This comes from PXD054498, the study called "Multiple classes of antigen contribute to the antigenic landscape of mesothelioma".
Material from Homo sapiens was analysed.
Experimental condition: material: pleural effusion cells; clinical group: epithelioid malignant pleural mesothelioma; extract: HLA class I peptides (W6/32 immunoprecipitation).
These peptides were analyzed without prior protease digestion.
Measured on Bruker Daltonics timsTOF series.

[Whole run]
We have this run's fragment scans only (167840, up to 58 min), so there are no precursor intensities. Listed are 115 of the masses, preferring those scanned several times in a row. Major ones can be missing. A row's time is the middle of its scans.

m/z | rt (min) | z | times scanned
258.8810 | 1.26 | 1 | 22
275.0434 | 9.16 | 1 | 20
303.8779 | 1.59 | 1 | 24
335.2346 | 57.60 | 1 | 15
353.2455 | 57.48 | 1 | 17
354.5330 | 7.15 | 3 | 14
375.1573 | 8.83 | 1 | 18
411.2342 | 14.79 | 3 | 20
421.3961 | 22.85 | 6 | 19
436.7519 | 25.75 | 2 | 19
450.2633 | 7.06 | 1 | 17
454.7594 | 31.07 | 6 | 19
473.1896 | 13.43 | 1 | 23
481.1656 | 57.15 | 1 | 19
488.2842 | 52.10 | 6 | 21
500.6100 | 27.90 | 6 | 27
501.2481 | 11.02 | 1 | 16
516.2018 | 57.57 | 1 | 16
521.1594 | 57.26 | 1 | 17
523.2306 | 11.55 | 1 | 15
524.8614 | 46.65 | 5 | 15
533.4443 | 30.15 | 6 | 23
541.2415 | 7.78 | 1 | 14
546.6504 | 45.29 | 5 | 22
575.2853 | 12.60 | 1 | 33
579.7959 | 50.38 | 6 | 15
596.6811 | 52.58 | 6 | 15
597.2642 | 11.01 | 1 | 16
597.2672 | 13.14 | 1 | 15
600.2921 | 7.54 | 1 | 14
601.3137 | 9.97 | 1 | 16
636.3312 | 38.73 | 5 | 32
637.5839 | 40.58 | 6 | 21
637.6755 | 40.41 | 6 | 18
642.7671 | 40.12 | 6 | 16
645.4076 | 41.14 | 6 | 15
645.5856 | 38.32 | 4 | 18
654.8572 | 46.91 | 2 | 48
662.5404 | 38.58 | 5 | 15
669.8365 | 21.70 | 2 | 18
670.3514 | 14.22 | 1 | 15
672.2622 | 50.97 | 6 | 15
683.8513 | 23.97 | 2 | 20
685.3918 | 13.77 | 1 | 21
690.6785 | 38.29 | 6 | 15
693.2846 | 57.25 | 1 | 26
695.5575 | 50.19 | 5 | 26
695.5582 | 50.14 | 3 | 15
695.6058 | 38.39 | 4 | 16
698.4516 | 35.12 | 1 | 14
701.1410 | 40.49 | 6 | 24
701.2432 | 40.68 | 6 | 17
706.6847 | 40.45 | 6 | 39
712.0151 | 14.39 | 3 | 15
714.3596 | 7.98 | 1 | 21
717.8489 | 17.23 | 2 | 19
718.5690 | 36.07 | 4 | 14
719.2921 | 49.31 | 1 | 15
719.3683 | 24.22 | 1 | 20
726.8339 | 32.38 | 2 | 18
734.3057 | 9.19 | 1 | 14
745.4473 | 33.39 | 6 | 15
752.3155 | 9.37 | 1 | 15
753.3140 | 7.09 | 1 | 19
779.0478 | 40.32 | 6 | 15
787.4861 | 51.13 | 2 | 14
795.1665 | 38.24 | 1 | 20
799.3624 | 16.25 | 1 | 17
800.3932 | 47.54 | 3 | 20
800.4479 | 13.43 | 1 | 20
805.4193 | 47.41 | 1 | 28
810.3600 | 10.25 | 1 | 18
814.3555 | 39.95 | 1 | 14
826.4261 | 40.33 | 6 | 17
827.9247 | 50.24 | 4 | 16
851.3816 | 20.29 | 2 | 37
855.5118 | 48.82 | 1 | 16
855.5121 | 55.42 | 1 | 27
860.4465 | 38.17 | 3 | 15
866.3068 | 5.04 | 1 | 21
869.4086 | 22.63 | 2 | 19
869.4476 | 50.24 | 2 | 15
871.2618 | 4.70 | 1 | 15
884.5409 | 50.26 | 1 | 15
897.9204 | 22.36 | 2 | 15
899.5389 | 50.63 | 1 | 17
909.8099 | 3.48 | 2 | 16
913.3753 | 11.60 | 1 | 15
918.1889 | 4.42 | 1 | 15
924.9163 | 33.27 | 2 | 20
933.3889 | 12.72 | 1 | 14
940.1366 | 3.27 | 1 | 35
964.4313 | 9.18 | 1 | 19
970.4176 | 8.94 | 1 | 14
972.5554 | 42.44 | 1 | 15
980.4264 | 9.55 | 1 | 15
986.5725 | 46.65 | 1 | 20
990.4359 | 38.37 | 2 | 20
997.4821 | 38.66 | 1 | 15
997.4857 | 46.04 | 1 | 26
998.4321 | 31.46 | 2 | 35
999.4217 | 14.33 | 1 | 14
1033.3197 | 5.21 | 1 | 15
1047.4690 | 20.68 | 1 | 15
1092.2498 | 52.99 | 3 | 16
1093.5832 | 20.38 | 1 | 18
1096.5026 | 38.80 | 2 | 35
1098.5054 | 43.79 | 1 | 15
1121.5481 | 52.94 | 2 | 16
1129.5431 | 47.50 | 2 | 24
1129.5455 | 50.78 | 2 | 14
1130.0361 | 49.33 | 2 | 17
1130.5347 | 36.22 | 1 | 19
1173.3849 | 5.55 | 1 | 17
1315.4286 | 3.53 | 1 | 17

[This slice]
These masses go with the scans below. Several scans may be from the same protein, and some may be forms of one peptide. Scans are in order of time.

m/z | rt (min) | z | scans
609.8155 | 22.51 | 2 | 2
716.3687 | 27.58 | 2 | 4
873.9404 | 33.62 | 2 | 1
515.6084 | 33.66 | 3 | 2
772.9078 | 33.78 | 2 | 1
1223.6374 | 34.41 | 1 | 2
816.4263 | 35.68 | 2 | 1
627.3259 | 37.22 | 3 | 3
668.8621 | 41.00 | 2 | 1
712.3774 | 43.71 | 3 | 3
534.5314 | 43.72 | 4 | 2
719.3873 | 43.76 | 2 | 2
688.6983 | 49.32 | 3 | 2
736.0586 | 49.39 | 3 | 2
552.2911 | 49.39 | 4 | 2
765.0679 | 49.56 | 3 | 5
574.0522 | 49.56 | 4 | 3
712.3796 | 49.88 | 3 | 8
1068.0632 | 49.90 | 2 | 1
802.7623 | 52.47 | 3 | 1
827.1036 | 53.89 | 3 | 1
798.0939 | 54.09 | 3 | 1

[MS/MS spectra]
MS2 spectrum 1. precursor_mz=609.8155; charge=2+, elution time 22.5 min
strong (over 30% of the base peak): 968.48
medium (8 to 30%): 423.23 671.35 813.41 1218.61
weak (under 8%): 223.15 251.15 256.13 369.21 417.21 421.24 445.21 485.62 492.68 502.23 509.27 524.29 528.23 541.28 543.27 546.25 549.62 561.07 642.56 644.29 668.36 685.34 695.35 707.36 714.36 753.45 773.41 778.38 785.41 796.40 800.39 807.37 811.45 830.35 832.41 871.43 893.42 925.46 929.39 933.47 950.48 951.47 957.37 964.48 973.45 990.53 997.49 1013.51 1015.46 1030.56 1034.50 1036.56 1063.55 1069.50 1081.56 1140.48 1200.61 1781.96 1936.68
Plausible peptides:
* HLPAEFTPAVH (confidence 0.99)
Explained peaks: {"a2": 223.15, "b2": 251.15, "int(TPAV)": 369.21, "int(FTPA)": 417.21, "y4": 423.23, "y10++": 541.28, "int(PAEFT)": 546.25, "y6": 671.35, "b6": 695.35, "b7-H2O": 778.38, "b7": 796.40, "y7": 800.39, "y8": 871.43, "y9-H2O": 950.48, "y9-H2O iso1": 951.47, "b9": 964.48, "y9": 968.48, "b10": 1063.55, "y10": 1081.56, "prec": 1218.61}

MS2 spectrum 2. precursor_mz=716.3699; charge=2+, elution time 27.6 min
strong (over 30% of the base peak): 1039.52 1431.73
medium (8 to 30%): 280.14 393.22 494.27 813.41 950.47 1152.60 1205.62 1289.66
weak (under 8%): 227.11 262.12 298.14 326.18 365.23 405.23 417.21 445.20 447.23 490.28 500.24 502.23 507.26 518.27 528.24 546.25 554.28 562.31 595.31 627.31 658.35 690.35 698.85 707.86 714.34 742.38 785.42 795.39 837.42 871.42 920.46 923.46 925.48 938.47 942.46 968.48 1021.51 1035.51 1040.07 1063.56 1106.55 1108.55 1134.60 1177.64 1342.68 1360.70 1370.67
Plausible peptides:
* AAHLPAEFTPAVHA (confidence 0.99)
Explained peaks: {"y2": 227.11, "b3-H2O": 262.12, "b3": 280.14, "int(PAE)": 298.14, "y3": 326.18, "a4": 365.23, "b4": 393.22, "int(PAVH)": 405.23, "int(FTPA)": 417.21, "int(PAEF)": 445.20, "b5": 490.28, "y5": 494.27, "b10++": 518.27, "int(PAEFT)": 546.25, "y6": 595.31, "b7": 690.35, "prec-NH3++": 707.86, "y7": 742.38, "b8": 837.42, "y8": 871.42, "b9-H2O": 920.46, "b9": 938.47, "y9": 942.46, "y10-H2O": 1021.51, "b10": 1035.51, "y10": 1039.52, "b11": 1106.55, "y11-H2O": 1134.60, "y11": 1152.60, "a12": 1177.64, "b12": 1205.62, "y12": 1289.66, "b13": 1342.68, "y13": 1360.70, "prec": 1431.73}

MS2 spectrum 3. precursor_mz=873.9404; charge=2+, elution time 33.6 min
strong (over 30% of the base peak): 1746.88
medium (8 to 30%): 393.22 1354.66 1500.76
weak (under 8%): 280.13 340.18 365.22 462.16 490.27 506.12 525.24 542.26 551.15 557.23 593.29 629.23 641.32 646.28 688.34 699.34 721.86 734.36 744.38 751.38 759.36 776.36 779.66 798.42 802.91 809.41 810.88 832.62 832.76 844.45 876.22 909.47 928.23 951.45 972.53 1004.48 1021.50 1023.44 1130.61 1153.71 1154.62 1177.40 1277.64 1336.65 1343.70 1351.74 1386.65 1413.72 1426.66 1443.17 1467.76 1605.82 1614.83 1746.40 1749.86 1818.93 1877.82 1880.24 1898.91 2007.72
Compared with scan 2, the neutral mass is about 315.14 Da heavier. Shared peaks include scan 2's b3, b4 and b5. Moved by the same mass: that scan's y2 to 542.26 (y5 here), y3 to 641.32 (y6 here), y5 to 809.41 (y8 here), y10 to 1354.66 (y13 here), y11 to 1467.76 (y14 here).
Plausible peptides:
* AAHLPAEFTPAVHASLD (confidence 0.99)
Explained peaks: {"b3": 280.13, "a4": 365.22, "b4": 393.22, "b5": 490.27, "y5": 542.26, "y6": 641.32, "y14++": 734.36, "b16-H2O++": 798.42, "y15++": 802.91, "y8": 809.41, "y13-H2O": 1336.65, "y13": 1354.66, "b14": 1413.72, "y14": 1467.76, "b15": 1500.76, "prec": 1746.88}

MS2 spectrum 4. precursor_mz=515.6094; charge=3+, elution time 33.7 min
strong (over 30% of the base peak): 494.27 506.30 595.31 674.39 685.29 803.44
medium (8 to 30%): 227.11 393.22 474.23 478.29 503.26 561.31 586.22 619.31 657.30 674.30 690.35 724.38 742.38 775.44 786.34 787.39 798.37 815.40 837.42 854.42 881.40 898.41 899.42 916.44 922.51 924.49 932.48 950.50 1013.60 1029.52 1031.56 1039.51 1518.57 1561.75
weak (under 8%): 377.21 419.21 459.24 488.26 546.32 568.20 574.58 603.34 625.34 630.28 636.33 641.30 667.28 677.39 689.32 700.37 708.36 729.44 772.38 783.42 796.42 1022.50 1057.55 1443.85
Relative to scan 2, this peptide measures about 113.08 Da heavier. Shared peaks include scan 2's y2, y5, y6, y7 and y10. Moved by the same mass: scan 2's b3 to 393.22 (b4 here), b4 to 506.30 (b5 here), b7 to 803.44 (b8 here), b8 to 950.50 (b9 here).
Plausible peptides:
* LAAHLPAEFTPAVHA (confidence 0.99)
Explained peaks: {"y2": 227.11, "b4": 393.22, "y5": 494.27, "b5": 506.30, "y6": 595.31, "y12-H2O++": 636.33, "b7": 674.39, "y7": 742.38, "a8": 775.44, "b8": 803.44, "a9": 922.51, "b9-H2O": 932.48, "b9": 950.50, "y10": 1039.51}
Another precursor seems to contribute: FHEGDVITL/2 at m/z 515.76, with b5 586.22, b6 685.29, b7 798.37, b8 899.42

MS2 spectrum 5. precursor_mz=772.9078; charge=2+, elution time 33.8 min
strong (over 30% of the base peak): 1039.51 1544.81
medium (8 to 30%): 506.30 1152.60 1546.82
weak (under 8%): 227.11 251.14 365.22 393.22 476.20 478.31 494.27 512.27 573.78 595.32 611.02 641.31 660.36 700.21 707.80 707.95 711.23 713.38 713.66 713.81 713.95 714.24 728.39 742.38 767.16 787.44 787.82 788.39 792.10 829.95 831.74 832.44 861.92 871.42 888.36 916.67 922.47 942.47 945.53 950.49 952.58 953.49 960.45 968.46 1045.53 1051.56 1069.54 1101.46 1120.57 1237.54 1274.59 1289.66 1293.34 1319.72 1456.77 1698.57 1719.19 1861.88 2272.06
Same neutral mass as scan 4, in a different charge state and at about the same time. Shared peaks include that scan's b4, b5, b9, y2, y5, y6, y7 and y10.
Plausible peptides:
* LAAHLPAEFTPAVHA (confidence 0.99)
Explained peaks: {"y2": 227.11, "a4": 365.22, "b4": 393.22, "a5": 478.31, "y5": 494.27, "b5": 506.30, "y6": 595.32, "b14++": 728.39, "y7": 742.38, "y8": 871.42, "y9": 942.47, "b9": 950.49, "y10": 1039.51, "b10": 1051.56, "y11": 1152.60, "y12": 1289.66, "prec": 1544.81}

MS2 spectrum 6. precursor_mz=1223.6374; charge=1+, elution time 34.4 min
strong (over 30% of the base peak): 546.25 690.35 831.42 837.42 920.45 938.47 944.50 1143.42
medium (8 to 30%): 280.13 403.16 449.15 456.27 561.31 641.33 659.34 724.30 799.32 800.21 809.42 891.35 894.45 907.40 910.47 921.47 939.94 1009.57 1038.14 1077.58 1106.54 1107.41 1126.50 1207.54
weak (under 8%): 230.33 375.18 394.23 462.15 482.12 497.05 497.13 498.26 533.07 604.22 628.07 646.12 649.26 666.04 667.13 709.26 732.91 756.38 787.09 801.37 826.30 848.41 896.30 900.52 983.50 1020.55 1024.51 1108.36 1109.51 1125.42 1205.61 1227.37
Against scan 2, the neutral mass is about 208.10 Da lighter. The peaks in common include scan 2's b3, b7, b8, b9 and b11. Moved by the same mass: scan 2's y10 to 831.42 (y8 here), y11 to 944.50 (y9 here).
Plausible peptides:
* AAHLPAEFTPAV (confidence 0.99)
Explained peaks: {"b3": 280.13, "int(PAEFT)": 546.25, "b6": 561.31, "b7": 690.35, "a8": 809.42, "y8": 831.42, "b8": 837.42, "a9": 910.47, "b9-H2O": 920.45, "b9-H2O iso1": 921.47, "b9": 938.47, "y9": 944.50, "b11": 1106.54, "prec-H2O": 1205.61}

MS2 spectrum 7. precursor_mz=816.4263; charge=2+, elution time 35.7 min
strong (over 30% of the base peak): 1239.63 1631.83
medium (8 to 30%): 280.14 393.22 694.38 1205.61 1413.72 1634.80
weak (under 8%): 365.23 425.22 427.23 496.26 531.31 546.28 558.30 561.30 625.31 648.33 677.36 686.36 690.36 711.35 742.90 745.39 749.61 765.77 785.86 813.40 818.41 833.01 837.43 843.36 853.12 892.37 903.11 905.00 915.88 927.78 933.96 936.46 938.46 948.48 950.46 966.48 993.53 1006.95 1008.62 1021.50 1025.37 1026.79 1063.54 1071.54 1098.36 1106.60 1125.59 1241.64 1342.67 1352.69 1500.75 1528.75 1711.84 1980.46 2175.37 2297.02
Compared with scan 3, this peptide measures about 115.03 Da lighter. Shared peaks include that scan's b3, b4, b14 and b15. Shifted by that mass, divided by the ion's charge: that scan's y5 to 427.23 (y4 here), y8 to 694.38 (y7 here), y13 to 1239.63 (y12 here), y15++ to 745.39 (y14++ here).
Plausible peptides:
* AAHLPAEFTPAVHASL (confidence 0.99)
Explained peaks: {"b3": 280.14, "a4": 365.23, "b4": 393.22, "y4": 427.23, "b6": 561.30, "b7": 690.36, "y7": 694.38, "y14++": 745.39, "b8": 837.43, "b9": 938.46, "y10": 1071.54, "b12": 1205.61, "y12": 1239.63, "b13": 1342.67, "y13": 1352.69, "b14": 1413.72, "b15": 1500.75, "prec": 1631.83}

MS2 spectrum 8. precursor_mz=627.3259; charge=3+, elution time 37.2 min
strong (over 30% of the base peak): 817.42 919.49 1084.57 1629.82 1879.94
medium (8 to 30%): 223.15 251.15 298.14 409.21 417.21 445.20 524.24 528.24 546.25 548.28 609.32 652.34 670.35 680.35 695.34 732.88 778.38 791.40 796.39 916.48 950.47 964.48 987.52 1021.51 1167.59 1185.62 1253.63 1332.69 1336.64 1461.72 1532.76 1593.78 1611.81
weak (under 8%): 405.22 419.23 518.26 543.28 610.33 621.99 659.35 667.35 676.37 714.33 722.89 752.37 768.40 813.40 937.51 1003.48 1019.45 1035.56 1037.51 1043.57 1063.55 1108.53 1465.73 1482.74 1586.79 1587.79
Against scan 1, the neutral mass is about 661.34 Da heavier. The peaks in common include scan 1's b2, b6, b7, b9 and b10. Shifted by that mass: scan 1's y4 to 1084.57 (y10 here), y6 to 1332.69 (y12 here), y7 to 1461.72 (y13 here), y8 to 1532.76 (y14 here), y9 to 1629.82 (y15 here).
Plausible peptides:
* HLPAEFTPAVHASLDKF (confidence 0.99)
Explained peaks: {"a2": 223.15, "b2": 251.15, "int(PAE)": 298.14, "int(PAVH)": 405.22, "y3": 409.21, "int(FTPA)": 417.21, "b4": 419.23, "int(PAEF)": 445.20, "int(PAEFT)": 546.25, "b5": 548.28, "y5": 609.32, "y5 iso1": 610.33, "a6": 667.35, "y6": 680.35, "b6": 695.34, "a7": 768.40, "b7-H2O": 778.38, "b7": 796.39, "y7": 817.42, "y8": 916.48, "b9": 964.48, "y9": 987.52, "a10": 1035.56, "b10": 1063.55, "y10": 1084.57, "y11-H2O": 1167.59, "y11": 1185.62, "b12-H2O": 1253.63, "y12": 1332.69, "y13": 1461.72, "y14": 1532.76, "b15": 1586.79, "b15 iso1": 1587.79, "y15-H2O": 1611.81, "y15": 1629.82, "prec": 1879.94}

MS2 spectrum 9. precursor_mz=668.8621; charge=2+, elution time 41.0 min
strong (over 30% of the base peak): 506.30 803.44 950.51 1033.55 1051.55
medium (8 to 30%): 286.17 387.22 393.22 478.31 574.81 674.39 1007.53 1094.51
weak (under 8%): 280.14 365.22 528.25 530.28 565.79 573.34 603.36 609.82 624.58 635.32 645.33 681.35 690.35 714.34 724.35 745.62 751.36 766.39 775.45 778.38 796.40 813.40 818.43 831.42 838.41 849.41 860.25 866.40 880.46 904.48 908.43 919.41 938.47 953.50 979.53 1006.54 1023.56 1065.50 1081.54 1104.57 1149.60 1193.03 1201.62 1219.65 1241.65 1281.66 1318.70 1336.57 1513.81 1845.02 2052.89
Compared with scan 6, this peptide measures about 113.08 Da heavier. Recurring here: that scan's y8. Moved by the same mass: that scan's b3 to 393.22 (b4 here), b6 to 674.39 (b7 here), b7 to 803.44 (b8 here), b8 to 950.51 (b9 here), b9 to 1051.55 (b10 here).
Plausible peptides:
* LAAHLPAEFTPAV (confidence 0.99)
Explained peaks: {"int(AAH)": 280.14, "y3": 286.17, "y4": 387.22, "b4": 393.22, "a5": 478.31, "b5": 506.30, "b11-H2O++": 565.79, "b11++": 574.81, "b6": 603.36, "b7": 674.39, "a8": 775.45, "b8": 803.44, "y8-H2O": 813.40, "y8": 831.42, "b9": 950.51, "a10": 1023.56, "b10-H2O": 1033.55, "b10": 1051.55, "b12-H2O": 1201.62, "b12": 1219.65}

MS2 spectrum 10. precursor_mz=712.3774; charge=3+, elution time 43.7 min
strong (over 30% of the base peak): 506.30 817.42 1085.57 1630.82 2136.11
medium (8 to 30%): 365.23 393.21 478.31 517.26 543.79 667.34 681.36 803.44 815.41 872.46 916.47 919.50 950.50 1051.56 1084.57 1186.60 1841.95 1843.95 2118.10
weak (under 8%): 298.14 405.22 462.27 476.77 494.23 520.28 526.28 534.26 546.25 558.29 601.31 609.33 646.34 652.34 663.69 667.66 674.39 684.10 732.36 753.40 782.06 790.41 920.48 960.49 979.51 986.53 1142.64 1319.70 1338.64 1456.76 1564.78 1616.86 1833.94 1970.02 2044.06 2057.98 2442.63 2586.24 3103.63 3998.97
Compared with scan 8, the neutral mass is about 255.15 Da heavier. Recurring here: that scan's y5, y7, y8 and y10. Shifted by that mass: scan 8's b2 to 506.30 (b5 here), b4 to 674.39 (b7 here), b5 to 803.44 (b8 here), b6 to 950.50 (b9 here), b7 to 1051.56 (b10 here).
Plausible peptides:
* LAAHLPAEFTPAVHASLDKF (confidence 0.99)
Explained peaks: {"int(PAE)": 298.14, "a4": 365.23, "b4": 393.21, "int(PAVH)": 405.22, "a5": 478.31, "b5": 506.30, "b10++": 526.28, "int(PAEFT)": 546.25, "b12-H2O++": 601.31, "y5": 609.33, "b7": 674.39, "b8": 803.44, "y15++": 815.41, "y7": 817.42, "y8": 916.47, "b9": 950.50, "b10": 1051.56, "y10": 1084.57, "b18": 1841.95, "b19": 1970.02}

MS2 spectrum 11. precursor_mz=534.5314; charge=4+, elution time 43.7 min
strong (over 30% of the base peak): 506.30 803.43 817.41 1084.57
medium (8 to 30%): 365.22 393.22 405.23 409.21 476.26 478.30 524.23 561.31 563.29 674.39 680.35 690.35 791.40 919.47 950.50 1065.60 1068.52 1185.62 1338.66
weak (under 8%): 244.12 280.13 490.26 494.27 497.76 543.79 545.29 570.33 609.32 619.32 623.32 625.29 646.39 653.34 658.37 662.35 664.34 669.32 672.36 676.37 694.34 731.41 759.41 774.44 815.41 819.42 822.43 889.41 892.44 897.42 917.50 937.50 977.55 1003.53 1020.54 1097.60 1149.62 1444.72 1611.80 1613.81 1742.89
The same neutral mass as scan 10, at another charge and at about the same time. The peaks in common include that scan's b5, b7, b8, b9, y5, y7, y10 and y15++.
Plausible peptides:
* LAAHLPAEFTPAVHASLDKF (confidence 0.99)
Explained peaks: {"int(DK)": 244.12, "int(AAH)": 280.13, "a4": 365.22, "b4": 393.22, "int(PAVH)": 405.23, "int(HASL)": 409.21, "int(PAVHA)": 476.26, "a5": 478.30, "b5": 506.30, "int(PAVHAS)": 563.29, "y5": 609.32, "y6-H2O": 662.35, "b7": 674.39, "y6": 680.35, "b8": 803.43, "y15++": 815.41, "y7": 817.41, "b9": 950.50, "y10": 1084.57, "y11": 1185.62, "y15-H2O": 1611.80, "b16": 1613.81, "y16": 1742.89}

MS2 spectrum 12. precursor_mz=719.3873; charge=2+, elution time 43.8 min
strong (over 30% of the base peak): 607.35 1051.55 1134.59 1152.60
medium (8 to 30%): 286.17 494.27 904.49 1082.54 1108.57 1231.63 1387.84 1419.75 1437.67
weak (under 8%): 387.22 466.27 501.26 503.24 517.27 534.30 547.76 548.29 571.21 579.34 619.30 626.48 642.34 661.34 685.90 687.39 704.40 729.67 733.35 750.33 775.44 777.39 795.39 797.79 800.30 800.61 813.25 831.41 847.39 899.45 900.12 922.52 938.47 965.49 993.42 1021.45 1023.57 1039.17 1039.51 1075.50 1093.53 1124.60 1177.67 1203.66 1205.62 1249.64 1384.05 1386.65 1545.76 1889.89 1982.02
Against scan 9, this peptide measures about 101.05 Da heavier. The peaks in common include scan 9's y4 and y8. Moved by the same mass: scan 9's b4 to 494.27 (b5 here), b5 to 607.35 (b6 here), b6 to 704.40 (b7 here), b7 to 775.44 (b8 here), b8 to 904.49 (b9 here).
Plausible peptides:
* TLAAHLPAEFTPAV (confidence 0.99)
Explained peaks: {"b3": 286.17, "y4": 387.22, "a5": 466.27, "b5": 494.27, "b10-H2O++": 517.27, "y5": 534.30, "b6": 607.35, "b7": 704.40, "b8": 775.44, "y8": 831.41, "b9": 904.49, "b10": 1051.55, "a11": 1124.60, "b11-H2O": 1134.59, "b11": 1152.60, "y12-H2O": 1205.62, "b12-H2O": 1231.63, "b12": 1249.64}

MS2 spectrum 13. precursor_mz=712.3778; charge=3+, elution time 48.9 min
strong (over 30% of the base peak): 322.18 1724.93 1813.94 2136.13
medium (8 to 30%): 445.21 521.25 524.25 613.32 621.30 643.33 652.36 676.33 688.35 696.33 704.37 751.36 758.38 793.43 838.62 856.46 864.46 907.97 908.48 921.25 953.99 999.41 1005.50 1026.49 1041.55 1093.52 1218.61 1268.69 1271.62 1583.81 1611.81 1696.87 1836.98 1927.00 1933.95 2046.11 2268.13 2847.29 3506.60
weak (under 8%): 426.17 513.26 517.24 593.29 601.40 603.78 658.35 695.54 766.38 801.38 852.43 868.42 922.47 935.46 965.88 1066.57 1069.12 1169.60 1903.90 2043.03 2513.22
Plausible peptides:
* AHLPAEFTPAVHASLDKFLA (confidence 0.90)
Explained peaks: {"b3": 322.18, "b7": 766.38, "y7": 793.43, "y8": 864.46, "y12": 1268.69, "b12": 1271.62, "y17": 1813.94, "y18": 1927.00, "b19": 2046.11}

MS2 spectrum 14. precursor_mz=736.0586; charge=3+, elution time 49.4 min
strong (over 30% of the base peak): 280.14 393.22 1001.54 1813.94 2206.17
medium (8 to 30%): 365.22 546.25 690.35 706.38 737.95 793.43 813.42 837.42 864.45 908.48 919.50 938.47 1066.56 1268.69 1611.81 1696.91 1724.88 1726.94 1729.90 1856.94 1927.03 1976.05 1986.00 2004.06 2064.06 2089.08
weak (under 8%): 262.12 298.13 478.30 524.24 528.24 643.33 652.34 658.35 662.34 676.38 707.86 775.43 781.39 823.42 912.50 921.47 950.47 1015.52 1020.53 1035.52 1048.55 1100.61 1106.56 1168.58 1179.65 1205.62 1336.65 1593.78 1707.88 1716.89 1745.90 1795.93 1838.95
Against scan 13, this peptide measures about 71.04 Da heavier. Shared peaks include scan 13's y7, y8, y12, y17 and y18. Moved by the same mass: that scan's b3 to 393.22 (b4 here), b7 to 837.42 (b8 here).
Plausible peptides:
* AAHLPAEFTPAVHASLDKFLA (confidence 0.99)
Explained peaks: {"b3-H2O": 262.12, "b3": 280.14, "int(PAE)": 298.13, "a4": 365.22, "b4": 393.22, "y4": 478.30, "int(PAEFT)": 546.25, "y13-H2O++": 676.38, "b7": 690.35, "y7-H2O": 775.43, "y7": 793.43, "y15++": 823.42, "b8": 837.42, "y8": 864.45, "b9": 938.47, "y9": 1001.54, "b10": 1035.52, "y10": 1100.61, "b11": 1106.56, "b12": 1205.62, "y12": 1268.69, "y16": 1716.89, "y17-H2O": 1795.93, "y17": 1813.94, "b18-H2O": 1838.95, "b18": 1856.94, "y18": 1927.03, "a19": 1976.05, "b19-H2O": 1986.00, "b19": 2004.06, "y19": 2064.06, "prec": 2206.17}

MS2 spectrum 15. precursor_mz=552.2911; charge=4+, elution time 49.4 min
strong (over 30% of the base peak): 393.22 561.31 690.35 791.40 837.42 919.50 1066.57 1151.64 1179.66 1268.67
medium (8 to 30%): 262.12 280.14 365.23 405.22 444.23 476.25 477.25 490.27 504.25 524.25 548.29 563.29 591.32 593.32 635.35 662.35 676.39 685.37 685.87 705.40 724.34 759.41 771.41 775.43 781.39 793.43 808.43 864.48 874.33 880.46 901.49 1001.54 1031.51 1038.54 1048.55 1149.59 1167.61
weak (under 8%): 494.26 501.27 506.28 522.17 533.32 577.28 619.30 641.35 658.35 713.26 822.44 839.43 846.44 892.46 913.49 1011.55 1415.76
The same neutral mass as scan 14, at another charge and at about the same time. The peaks in common include scan 14's b3, b4, b7, b8, y7, y9 and y12.
Plausible peptides:
* AAHLPAEFTPAVHASLDKFLA (confidence 0.99)
Explained peaks: {"b3-H2O": 262.12, "b3": 280.14, "a4": 365.23, "b4": 393.22, "int(PAVH)": 405.22, "int(PAVHA)": 476.25, "b5": 490.27, "y9++": 501.27, "y14+++": 506.28, "b6": 561.31, "int(PAVHAS)": 563.29, "y5": 593.32, "a7": 662.35, "y13++": 685.37, "y13++ iso1": 685.87, "b7": 690.35, "y7-H2O": 775.43, "y7": 793.43, "b8": 837.42, "y8": 864.48, "y9": 1001.54, "y12": 1268.67}

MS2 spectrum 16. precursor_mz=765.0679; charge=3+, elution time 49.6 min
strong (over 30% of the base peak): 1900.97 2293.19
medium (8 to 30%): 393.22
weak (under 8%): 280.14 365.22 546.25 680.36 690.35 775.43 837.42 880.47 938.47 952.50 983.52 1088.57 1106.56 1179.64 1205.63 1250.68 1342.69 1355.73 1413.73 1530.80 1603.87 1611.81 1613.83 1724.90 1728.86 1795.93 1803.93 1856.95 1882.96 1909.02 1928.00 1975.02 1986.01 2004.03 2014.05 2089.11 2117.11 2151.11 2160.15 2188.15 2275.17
Compared with scan 14, this peptide measures about 87.03 Da heavier. Recurring here: scan 14's b4, b7, b8, b9, b11, b12, b18 and b19. Moved by the same mass: that scan's y7 to 880.47 (y8 here), y9 to 1088.57 (y10 here), y12 to 1355.73 (y13 here), y16 to 1803.93 (y17 here), y17 to 1900.97 (y18 here).
Plausible peptides:
* AAHLPAEFTPAVHASLDKFLAS (confidence 0.99)
Explained peaks: {"b3": 280.14, "a4": 365.22, "b4": 393.22, "int(PAEFT)": 546.25, "y6": 680.36, "b7": 690.35, "y7-H2O": 775.43, "b8": 837.42, "y8": 880.47, "b9": 938.47, "y10": 1088.57, "b11": 1106.56, "b12": 1205.63, "b13": 1342.69, "y13": 1355.73, "b14": 1413.73, "b16": 1613.83, "b17": 1728.86, "y17": 1803.93, "b18": 1856.95, "y18-H2O": 1882.96, "y18": 1900.97, "b19-H2O": 1986.01, "b19": 2004.03, "y19": 2014.05, "a20": 2089.11, "b20": 2117.11, "y20": 2151.11, "a21": 2160.15, "b21": 2188.15, "prec": 2293.19}

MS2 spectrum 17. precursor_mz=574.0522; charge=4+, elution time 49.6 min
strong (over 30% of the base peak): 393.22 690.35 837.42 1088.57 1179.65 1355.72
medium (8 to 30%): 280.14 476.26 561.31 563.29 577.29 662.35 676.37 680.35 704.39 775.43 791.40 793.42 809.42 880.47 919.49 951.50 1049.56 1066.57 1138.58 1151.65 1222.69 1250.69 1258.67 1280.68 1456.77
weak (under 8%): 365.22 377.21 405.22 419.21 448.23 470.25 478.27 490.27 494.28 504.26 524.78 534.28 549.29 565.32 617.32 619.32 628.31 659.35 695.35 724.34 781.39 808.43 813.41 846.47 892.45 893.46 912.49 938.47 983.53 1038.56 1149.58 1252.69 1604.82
The same neutral mass as scan 16, in a different charge state and at about the same time. The peaks in common include that scan's b4, b7, b8, b9, y6, y8, y10 and y13.
Plausible peptides:
* AAHLPAEFTPAVHASLDKFLAS (confidence 0.99)
Explained peaks: {"b3": 280.14, "a4": 365.22, "b4": 393.22, "int(PAVH)": 405.22, "b8++": 419.21, "b13+++": 448.23, "y9++": 476.26, "b5": 490.27, "y19++++": 504.26, "b6": 561.31, "int(PAVHAS)": 563.29, "y5": 565.32, "y6-H2O": 662.35, "y6": 680.35, "b7": 690.35, "y7-H2O": 775.43, "y7": 793.42, "a8": 809.42, "b8": 837.42, "y8": 880.47, "y17-H2O++": 893.46, "b9": 938.47, "y9": 951.50, "y10": 1088.57, "y12": 1258.67, "y13": 1355.72, "y14": 1456.77}

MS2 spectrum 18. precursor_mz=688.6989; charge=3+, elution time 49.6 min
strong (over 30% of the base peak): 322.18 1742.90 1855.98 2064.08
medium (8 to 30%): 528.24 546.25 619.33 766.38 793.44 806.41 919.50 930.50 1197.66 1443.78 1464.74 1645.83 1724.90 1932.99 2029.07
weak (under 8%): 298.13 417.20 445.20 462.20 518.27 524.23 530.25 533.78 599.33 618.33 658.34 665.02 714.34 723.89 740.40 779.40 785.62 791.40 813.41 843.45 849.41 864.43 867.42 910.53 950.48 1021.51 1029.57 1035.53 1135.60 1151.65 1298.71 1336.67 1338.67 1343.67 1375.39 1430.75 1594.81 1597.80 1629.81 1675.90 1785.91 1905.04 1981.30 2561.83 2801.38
Compared with scan 13, the neutral mass is about 71.04 Da lighter. Shared peaks include that scan's b3 and b7. Moved by the same mass: scan 13's y8 to 793.44 (y7 here), y12 to 1197.66 (y11 here), y17 to 1742.90 (y16 here), y18 to 1855.98 (y17 here).
Plausible peptides:
* AHLPAEFTPAVHASLDKFL (confidence 0.99)
Explained peaks: {"int(PAE)": 298.13, "b3": 322.18, "int(PAEF)": 445.20, "b10++": 518.27, "int(PAEFT)": 546.25, "y11++": 599.33, "b6": 619.33, "y18+++": 665.02, "b7": 766.38, "y14-NH3++": 779.40, "y7": 793.44, "b8-H2O": 849.41, "b8": 867.42, "y17-H2O++": 919.50, "y8": 930.50, "y9": 1029.57, "b10": 1035.53, "y11": 1197.66, "y12": 1298.71, "y15": 1645.83, "y16-H2O": 1724.90, "y16": 1742.90, "b17": 1785.91, "y17": 1855.98, "b18": 1932.99, "prec": 2064.08}

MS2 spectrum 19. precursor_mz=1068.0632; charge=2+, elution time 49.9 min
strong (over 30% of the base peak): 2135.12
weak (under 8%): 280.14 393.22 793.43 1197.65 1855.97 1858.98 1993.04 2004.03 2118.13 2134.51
Relative to scan 15, the neutral mass is about 71.02 Da lighter. Recurring here: that scan's b3 and b4. Moved by the same mass: that scan's y12 to 1197.65 (y11 here).
Plausible peptides:
* AAHLPAEFTPAVHASLDKFL (confidence 0.90)
Explained peaks: {"b3": 280.14, "b4": 393.22, "y7": 793.43, "y11": 1197.65, "y17": 1855.97, "y18": 1993.04, "b19": 2004.03, "prec": 2135.12}

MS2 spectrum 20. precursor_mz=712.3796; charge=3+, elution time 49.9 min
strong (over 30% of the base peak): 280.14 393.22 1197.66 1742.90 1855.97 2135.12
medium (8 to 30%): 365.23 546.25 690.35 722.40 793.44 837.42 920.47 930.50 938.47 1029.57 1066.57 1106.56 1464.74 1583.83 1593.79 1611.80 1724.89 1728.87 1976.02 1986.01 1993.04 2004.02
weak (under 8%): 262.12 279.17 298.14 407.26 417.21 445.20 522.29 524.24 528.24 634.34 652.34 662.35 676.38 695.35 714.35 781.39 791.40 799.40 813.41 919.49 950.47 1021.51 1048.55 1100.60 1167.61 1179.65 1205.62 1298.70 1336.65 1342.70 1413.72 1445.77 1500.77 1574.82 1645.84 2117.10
Same neutral mass as scan 19, in a different charge state and at about the same time. The peaks in common include that scan's b3, b4, b19, y7, y11, y17 and y18.
Plausible peptides:
* AAHLPAEFTPAVHASLDKFL (confidence 0.99)
Explained peaks: {"b3-H2O": 262.12, "y2": 279.17, "b3": 280.14, "int(PAE)": 298.14, "a4": 365.23, "b4": 393.22, "y3": 407.26, "int(FTPA)": 417.21, "int(PAEF)": 445.20, "y4": 522.29, "int(PAEFT)": 546.25, "b7": 690.35, "y6": 722.40, "y7": 793.44, "b8": 837.42, "y17-H2O++": 919.49, "b9-H2O": 920.47, "y8": 930.50, "b9": 938.47, "y9": 1029.57, "y10": 1100.60, "b11": 1106.56, "y11-H2O": 1179.65, "y11": 1197.66, "b12": 1205.62, "y12": 1298.70, "b13": 1342.70, "b14": 1413.72, "y13": 1445.77, "b15": 1500.77, "y14": 1574.82, "y15": 1645.84, "y16-H2O": 1724.89, "b17": 1728.87, "y16": 1742.90, "y17": 1855.97, "y18-NH3": 1976.02, "b19-H2O": 1986.01, "y18": 1993.04, "b19": 2004.02, "prec": 2135.12}

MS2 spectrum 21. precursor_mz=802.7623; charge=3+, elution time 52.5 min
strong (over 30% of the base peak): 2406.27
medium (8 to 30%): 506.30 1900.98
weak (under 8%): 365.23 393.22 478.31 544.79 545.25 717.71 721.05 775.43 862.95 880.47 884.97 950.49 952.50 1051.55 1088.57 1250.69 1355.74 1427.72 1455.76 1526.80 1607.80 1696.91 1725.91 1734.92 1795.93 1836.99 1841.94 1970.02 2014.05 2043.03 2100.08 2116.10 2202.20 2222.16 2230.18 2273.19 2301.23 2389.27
Relative to scan 16, the neutral mass is about 113.08 Da heavier. The peaks in common include scan 16's y8, y10, y13, y18 and y19. Moved by the same mass: scan 16's b3 to 393.22 (b4 here), b4 to 506.30 (b5 here), b8 to 950.49 (b9 here), b9 to 1051.55 (b10 here), b13 to 1455.76 (b14 here).
Plausible peptides:
* LAAHLPAEFTPAVHASLDKFLAS (confidence 0.99)
Explained peaks: {"a4": 365.23, "b4": 393.22, "a5": 478.31, "b5": 506.30, "y10++": 544.79, "y20+++": 717.71, "y7-H2O": 775.43, "y8": 880.47, "b9": 950.49, "b10": 1051.55, "y10": 1088.57, "y13": 1355.74, "b14": 1455.76, "b15": 1526.80, "b18": 1841.94, "y18": 1900.98, "b19": 1970.02, "y19": 2014.05, "b20-NH3": 2100.08, "a21": 2202.20, "y21": 2222.16, "b21": 2230.18, "b22": 2301.23, "prec": 2406.27}

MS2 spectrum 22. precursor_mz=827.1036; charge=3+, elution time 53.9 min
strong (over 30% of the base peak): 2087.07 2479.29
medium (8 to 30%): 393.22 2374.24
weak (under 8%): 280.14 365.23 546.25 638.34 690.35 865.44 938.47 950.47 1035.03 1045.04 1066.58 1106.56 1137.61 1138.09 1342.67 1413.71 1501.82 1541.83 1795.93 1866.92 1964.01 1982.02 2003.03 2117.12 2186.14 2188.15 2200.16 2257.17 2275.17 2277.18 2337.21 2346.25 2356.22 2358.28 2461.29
Against scan 16, the neutral mass is about 186.11 Da heavier. Recurring here: that scan's b4, b7, b9, b11, b13, b14, b20 and b21. Moved by the same mass: that scan's y8 to 1066.58 (y10 here), y13 to 1541.83 (y15 here), y18 to 2087.07 (y20 here), y19 to 2200.16 (y21 here), y20 to 2337.21 (y22 here).
Plausible peptides:
* AAHLPAEFTPAVHASLDKFLASVS (confidence 0.99)
Explained peaks: {"b3": 280.14, "a4": 365.23, "b4": 393.22, "int(PAEFT)": 546.25, "b7": 690.35, "b9": 938.47, "y20-H2O++": 1035.03, "y10": 1066.58, "b11": 1106.56, "y11": 1137.61, "b22++": 1138.09, "b13": 1342.67, "b14": 1413.71, "y15": 1541.83, "y20": 2087.07, "b20": 2117.12, "b21": 2188.15, "y21": 2200.16, "b22-H2O": 2257.17, "b22": 2275.17, "y22": 2337.21, "a23": 2346.25, "b23-H2O": 2356.22, "b23": 2374.24, "prec": 2479.29}

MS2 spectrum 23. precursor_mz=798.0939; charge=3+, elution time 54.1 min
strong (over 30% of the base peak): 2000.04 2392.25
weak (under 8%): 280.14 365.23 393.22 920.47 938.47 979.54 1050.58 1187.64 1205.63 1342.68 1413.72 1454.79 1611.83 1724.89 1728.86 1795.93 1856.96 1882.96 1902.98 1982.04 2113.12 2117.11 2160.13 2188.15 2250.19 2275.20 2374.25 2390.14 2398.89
Compared with scan 22, the neutral mass is about 87.03 Da lighter. Recurring here: that scan's b3, b4, b9, b13, b14, b20, b21 and b22. Shifted by that mass: that scan's y10 to 979.54 (y9 here), y11 to 1050.58 (y10 here), y15 to 1454.79 (y14 here), y20 to 2000.04 (y19 here), y21 to 2113.12 (y20 here).
Plausible peptides:
* AAHLPAEFTPAVHASLDKFLASV (confidence 0.99)
Explained peaks: {"b3": 280.14, "a4": 365.23, "b4": 393.22, "b9": 938.47, "y9": 979.54, "y10": 1050.58, "y11": 1187.64, "b12": 1205.63, "b13": 1342.68, "b14": 1413.72, "y14": 1454.79, "b17": 1728.86, "b18": 1856.96, "y18": 1902.98, "y19-H2O": 1982.04, "y19": 2000.04, "y20": 2113.12, "b20": 2117.11, "a21": 2160.13, "b21": 2188.15, "y21": 2250.19, "b22": 2275.20, "prec": 2392.25}

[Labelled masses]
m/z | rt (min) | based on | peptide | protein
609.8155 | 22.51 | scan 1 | HLPAEFTPAVH | HBA1 (or a close relative)
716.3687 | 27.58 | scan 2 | AAHLPAEFTPAVHA | HBA1 (or a close relative)
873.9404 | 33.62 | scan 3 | AAHLPAEFTPAVHASLD | HBA1 (or a close relative)
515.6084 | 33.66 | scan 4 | LAAHLPAEFTPAVHA | HBA1 (or a close relative)
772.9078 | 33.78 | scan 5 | LAAHLPAEFTPAVHA | HBA1 (or a close relative)
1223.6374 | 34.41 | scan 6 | AAHLPAEFTPAV | HBA1 (or a close relative)
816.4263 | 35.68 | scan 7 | AAHLPAEFTPAVHASL | HBA1 (or a close relative)
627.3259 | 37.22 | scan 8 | HLPAEFTPAVHASLDKF | HBA1 (or a close relative)
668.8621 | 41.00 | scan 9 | LAAHLPAEFTPAV | HBA1 (or a close relative)
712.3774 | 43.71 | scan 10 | LAAHLPAEFTPAVHASLDKF | HBA1 (or a close relative)
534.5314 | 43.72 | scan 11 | LAAHLPAEFTPAVHASLDKF | HBA1 (or a close relative)
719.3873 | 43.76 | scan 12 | TLAAHLPAEFTPAV | HBA1 (or a close relative)
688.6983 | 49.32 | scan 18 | AHLPAEFTPAVHASLDKFL | HBA1 (or a close relative)
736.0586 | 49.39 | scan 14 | AAHLPAEFTPAVHASLDKFLA | HBA1 (or a close relative)
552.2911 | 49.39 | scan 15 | AAHLPAEFTPAVHASLDKFLA | HBA1 (or a close relative)
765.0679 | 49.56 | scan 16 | AAHLPAEFTPAVHASLDKFLAS | HBA1 (or a close relative)
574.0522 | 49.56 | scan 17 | AAHLPAEFTPAVHASLDKFLAS | HBA1 (or a close relative)
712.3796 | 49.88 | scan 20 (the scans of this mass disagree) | AAHLPAEFTPAVHASLDKFL | HBA1 (or a close relative)
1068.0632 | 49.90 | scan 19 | AAHLPAEFTPAVHASLDKFL | HBA1 (or a close relative)
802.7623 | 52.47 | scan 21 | LAAHLPAEFTPAVHASLDKFLAS | HBA1 (or a close relative)
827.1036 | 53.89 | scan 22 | AAHLPAEFTPAVHASLDKFLASVS | HBA1 (or a close relative)
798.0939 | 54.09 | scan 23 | AAHLPAEFTPAVHASLDKFLASV | HBA1 (or a close relative)

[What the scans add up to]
- Scans 1, 2, 3, 4, 5, 6, 7, 8, 9, 10, 11, 12, 13, 14, 15, 16, 17, 18, 19, 20, 21, 22 and 23: 18 peptides of Hemoglobin subunit alpha (HBA1, P69905). These scans cover residues 109-134 of its 142 residues.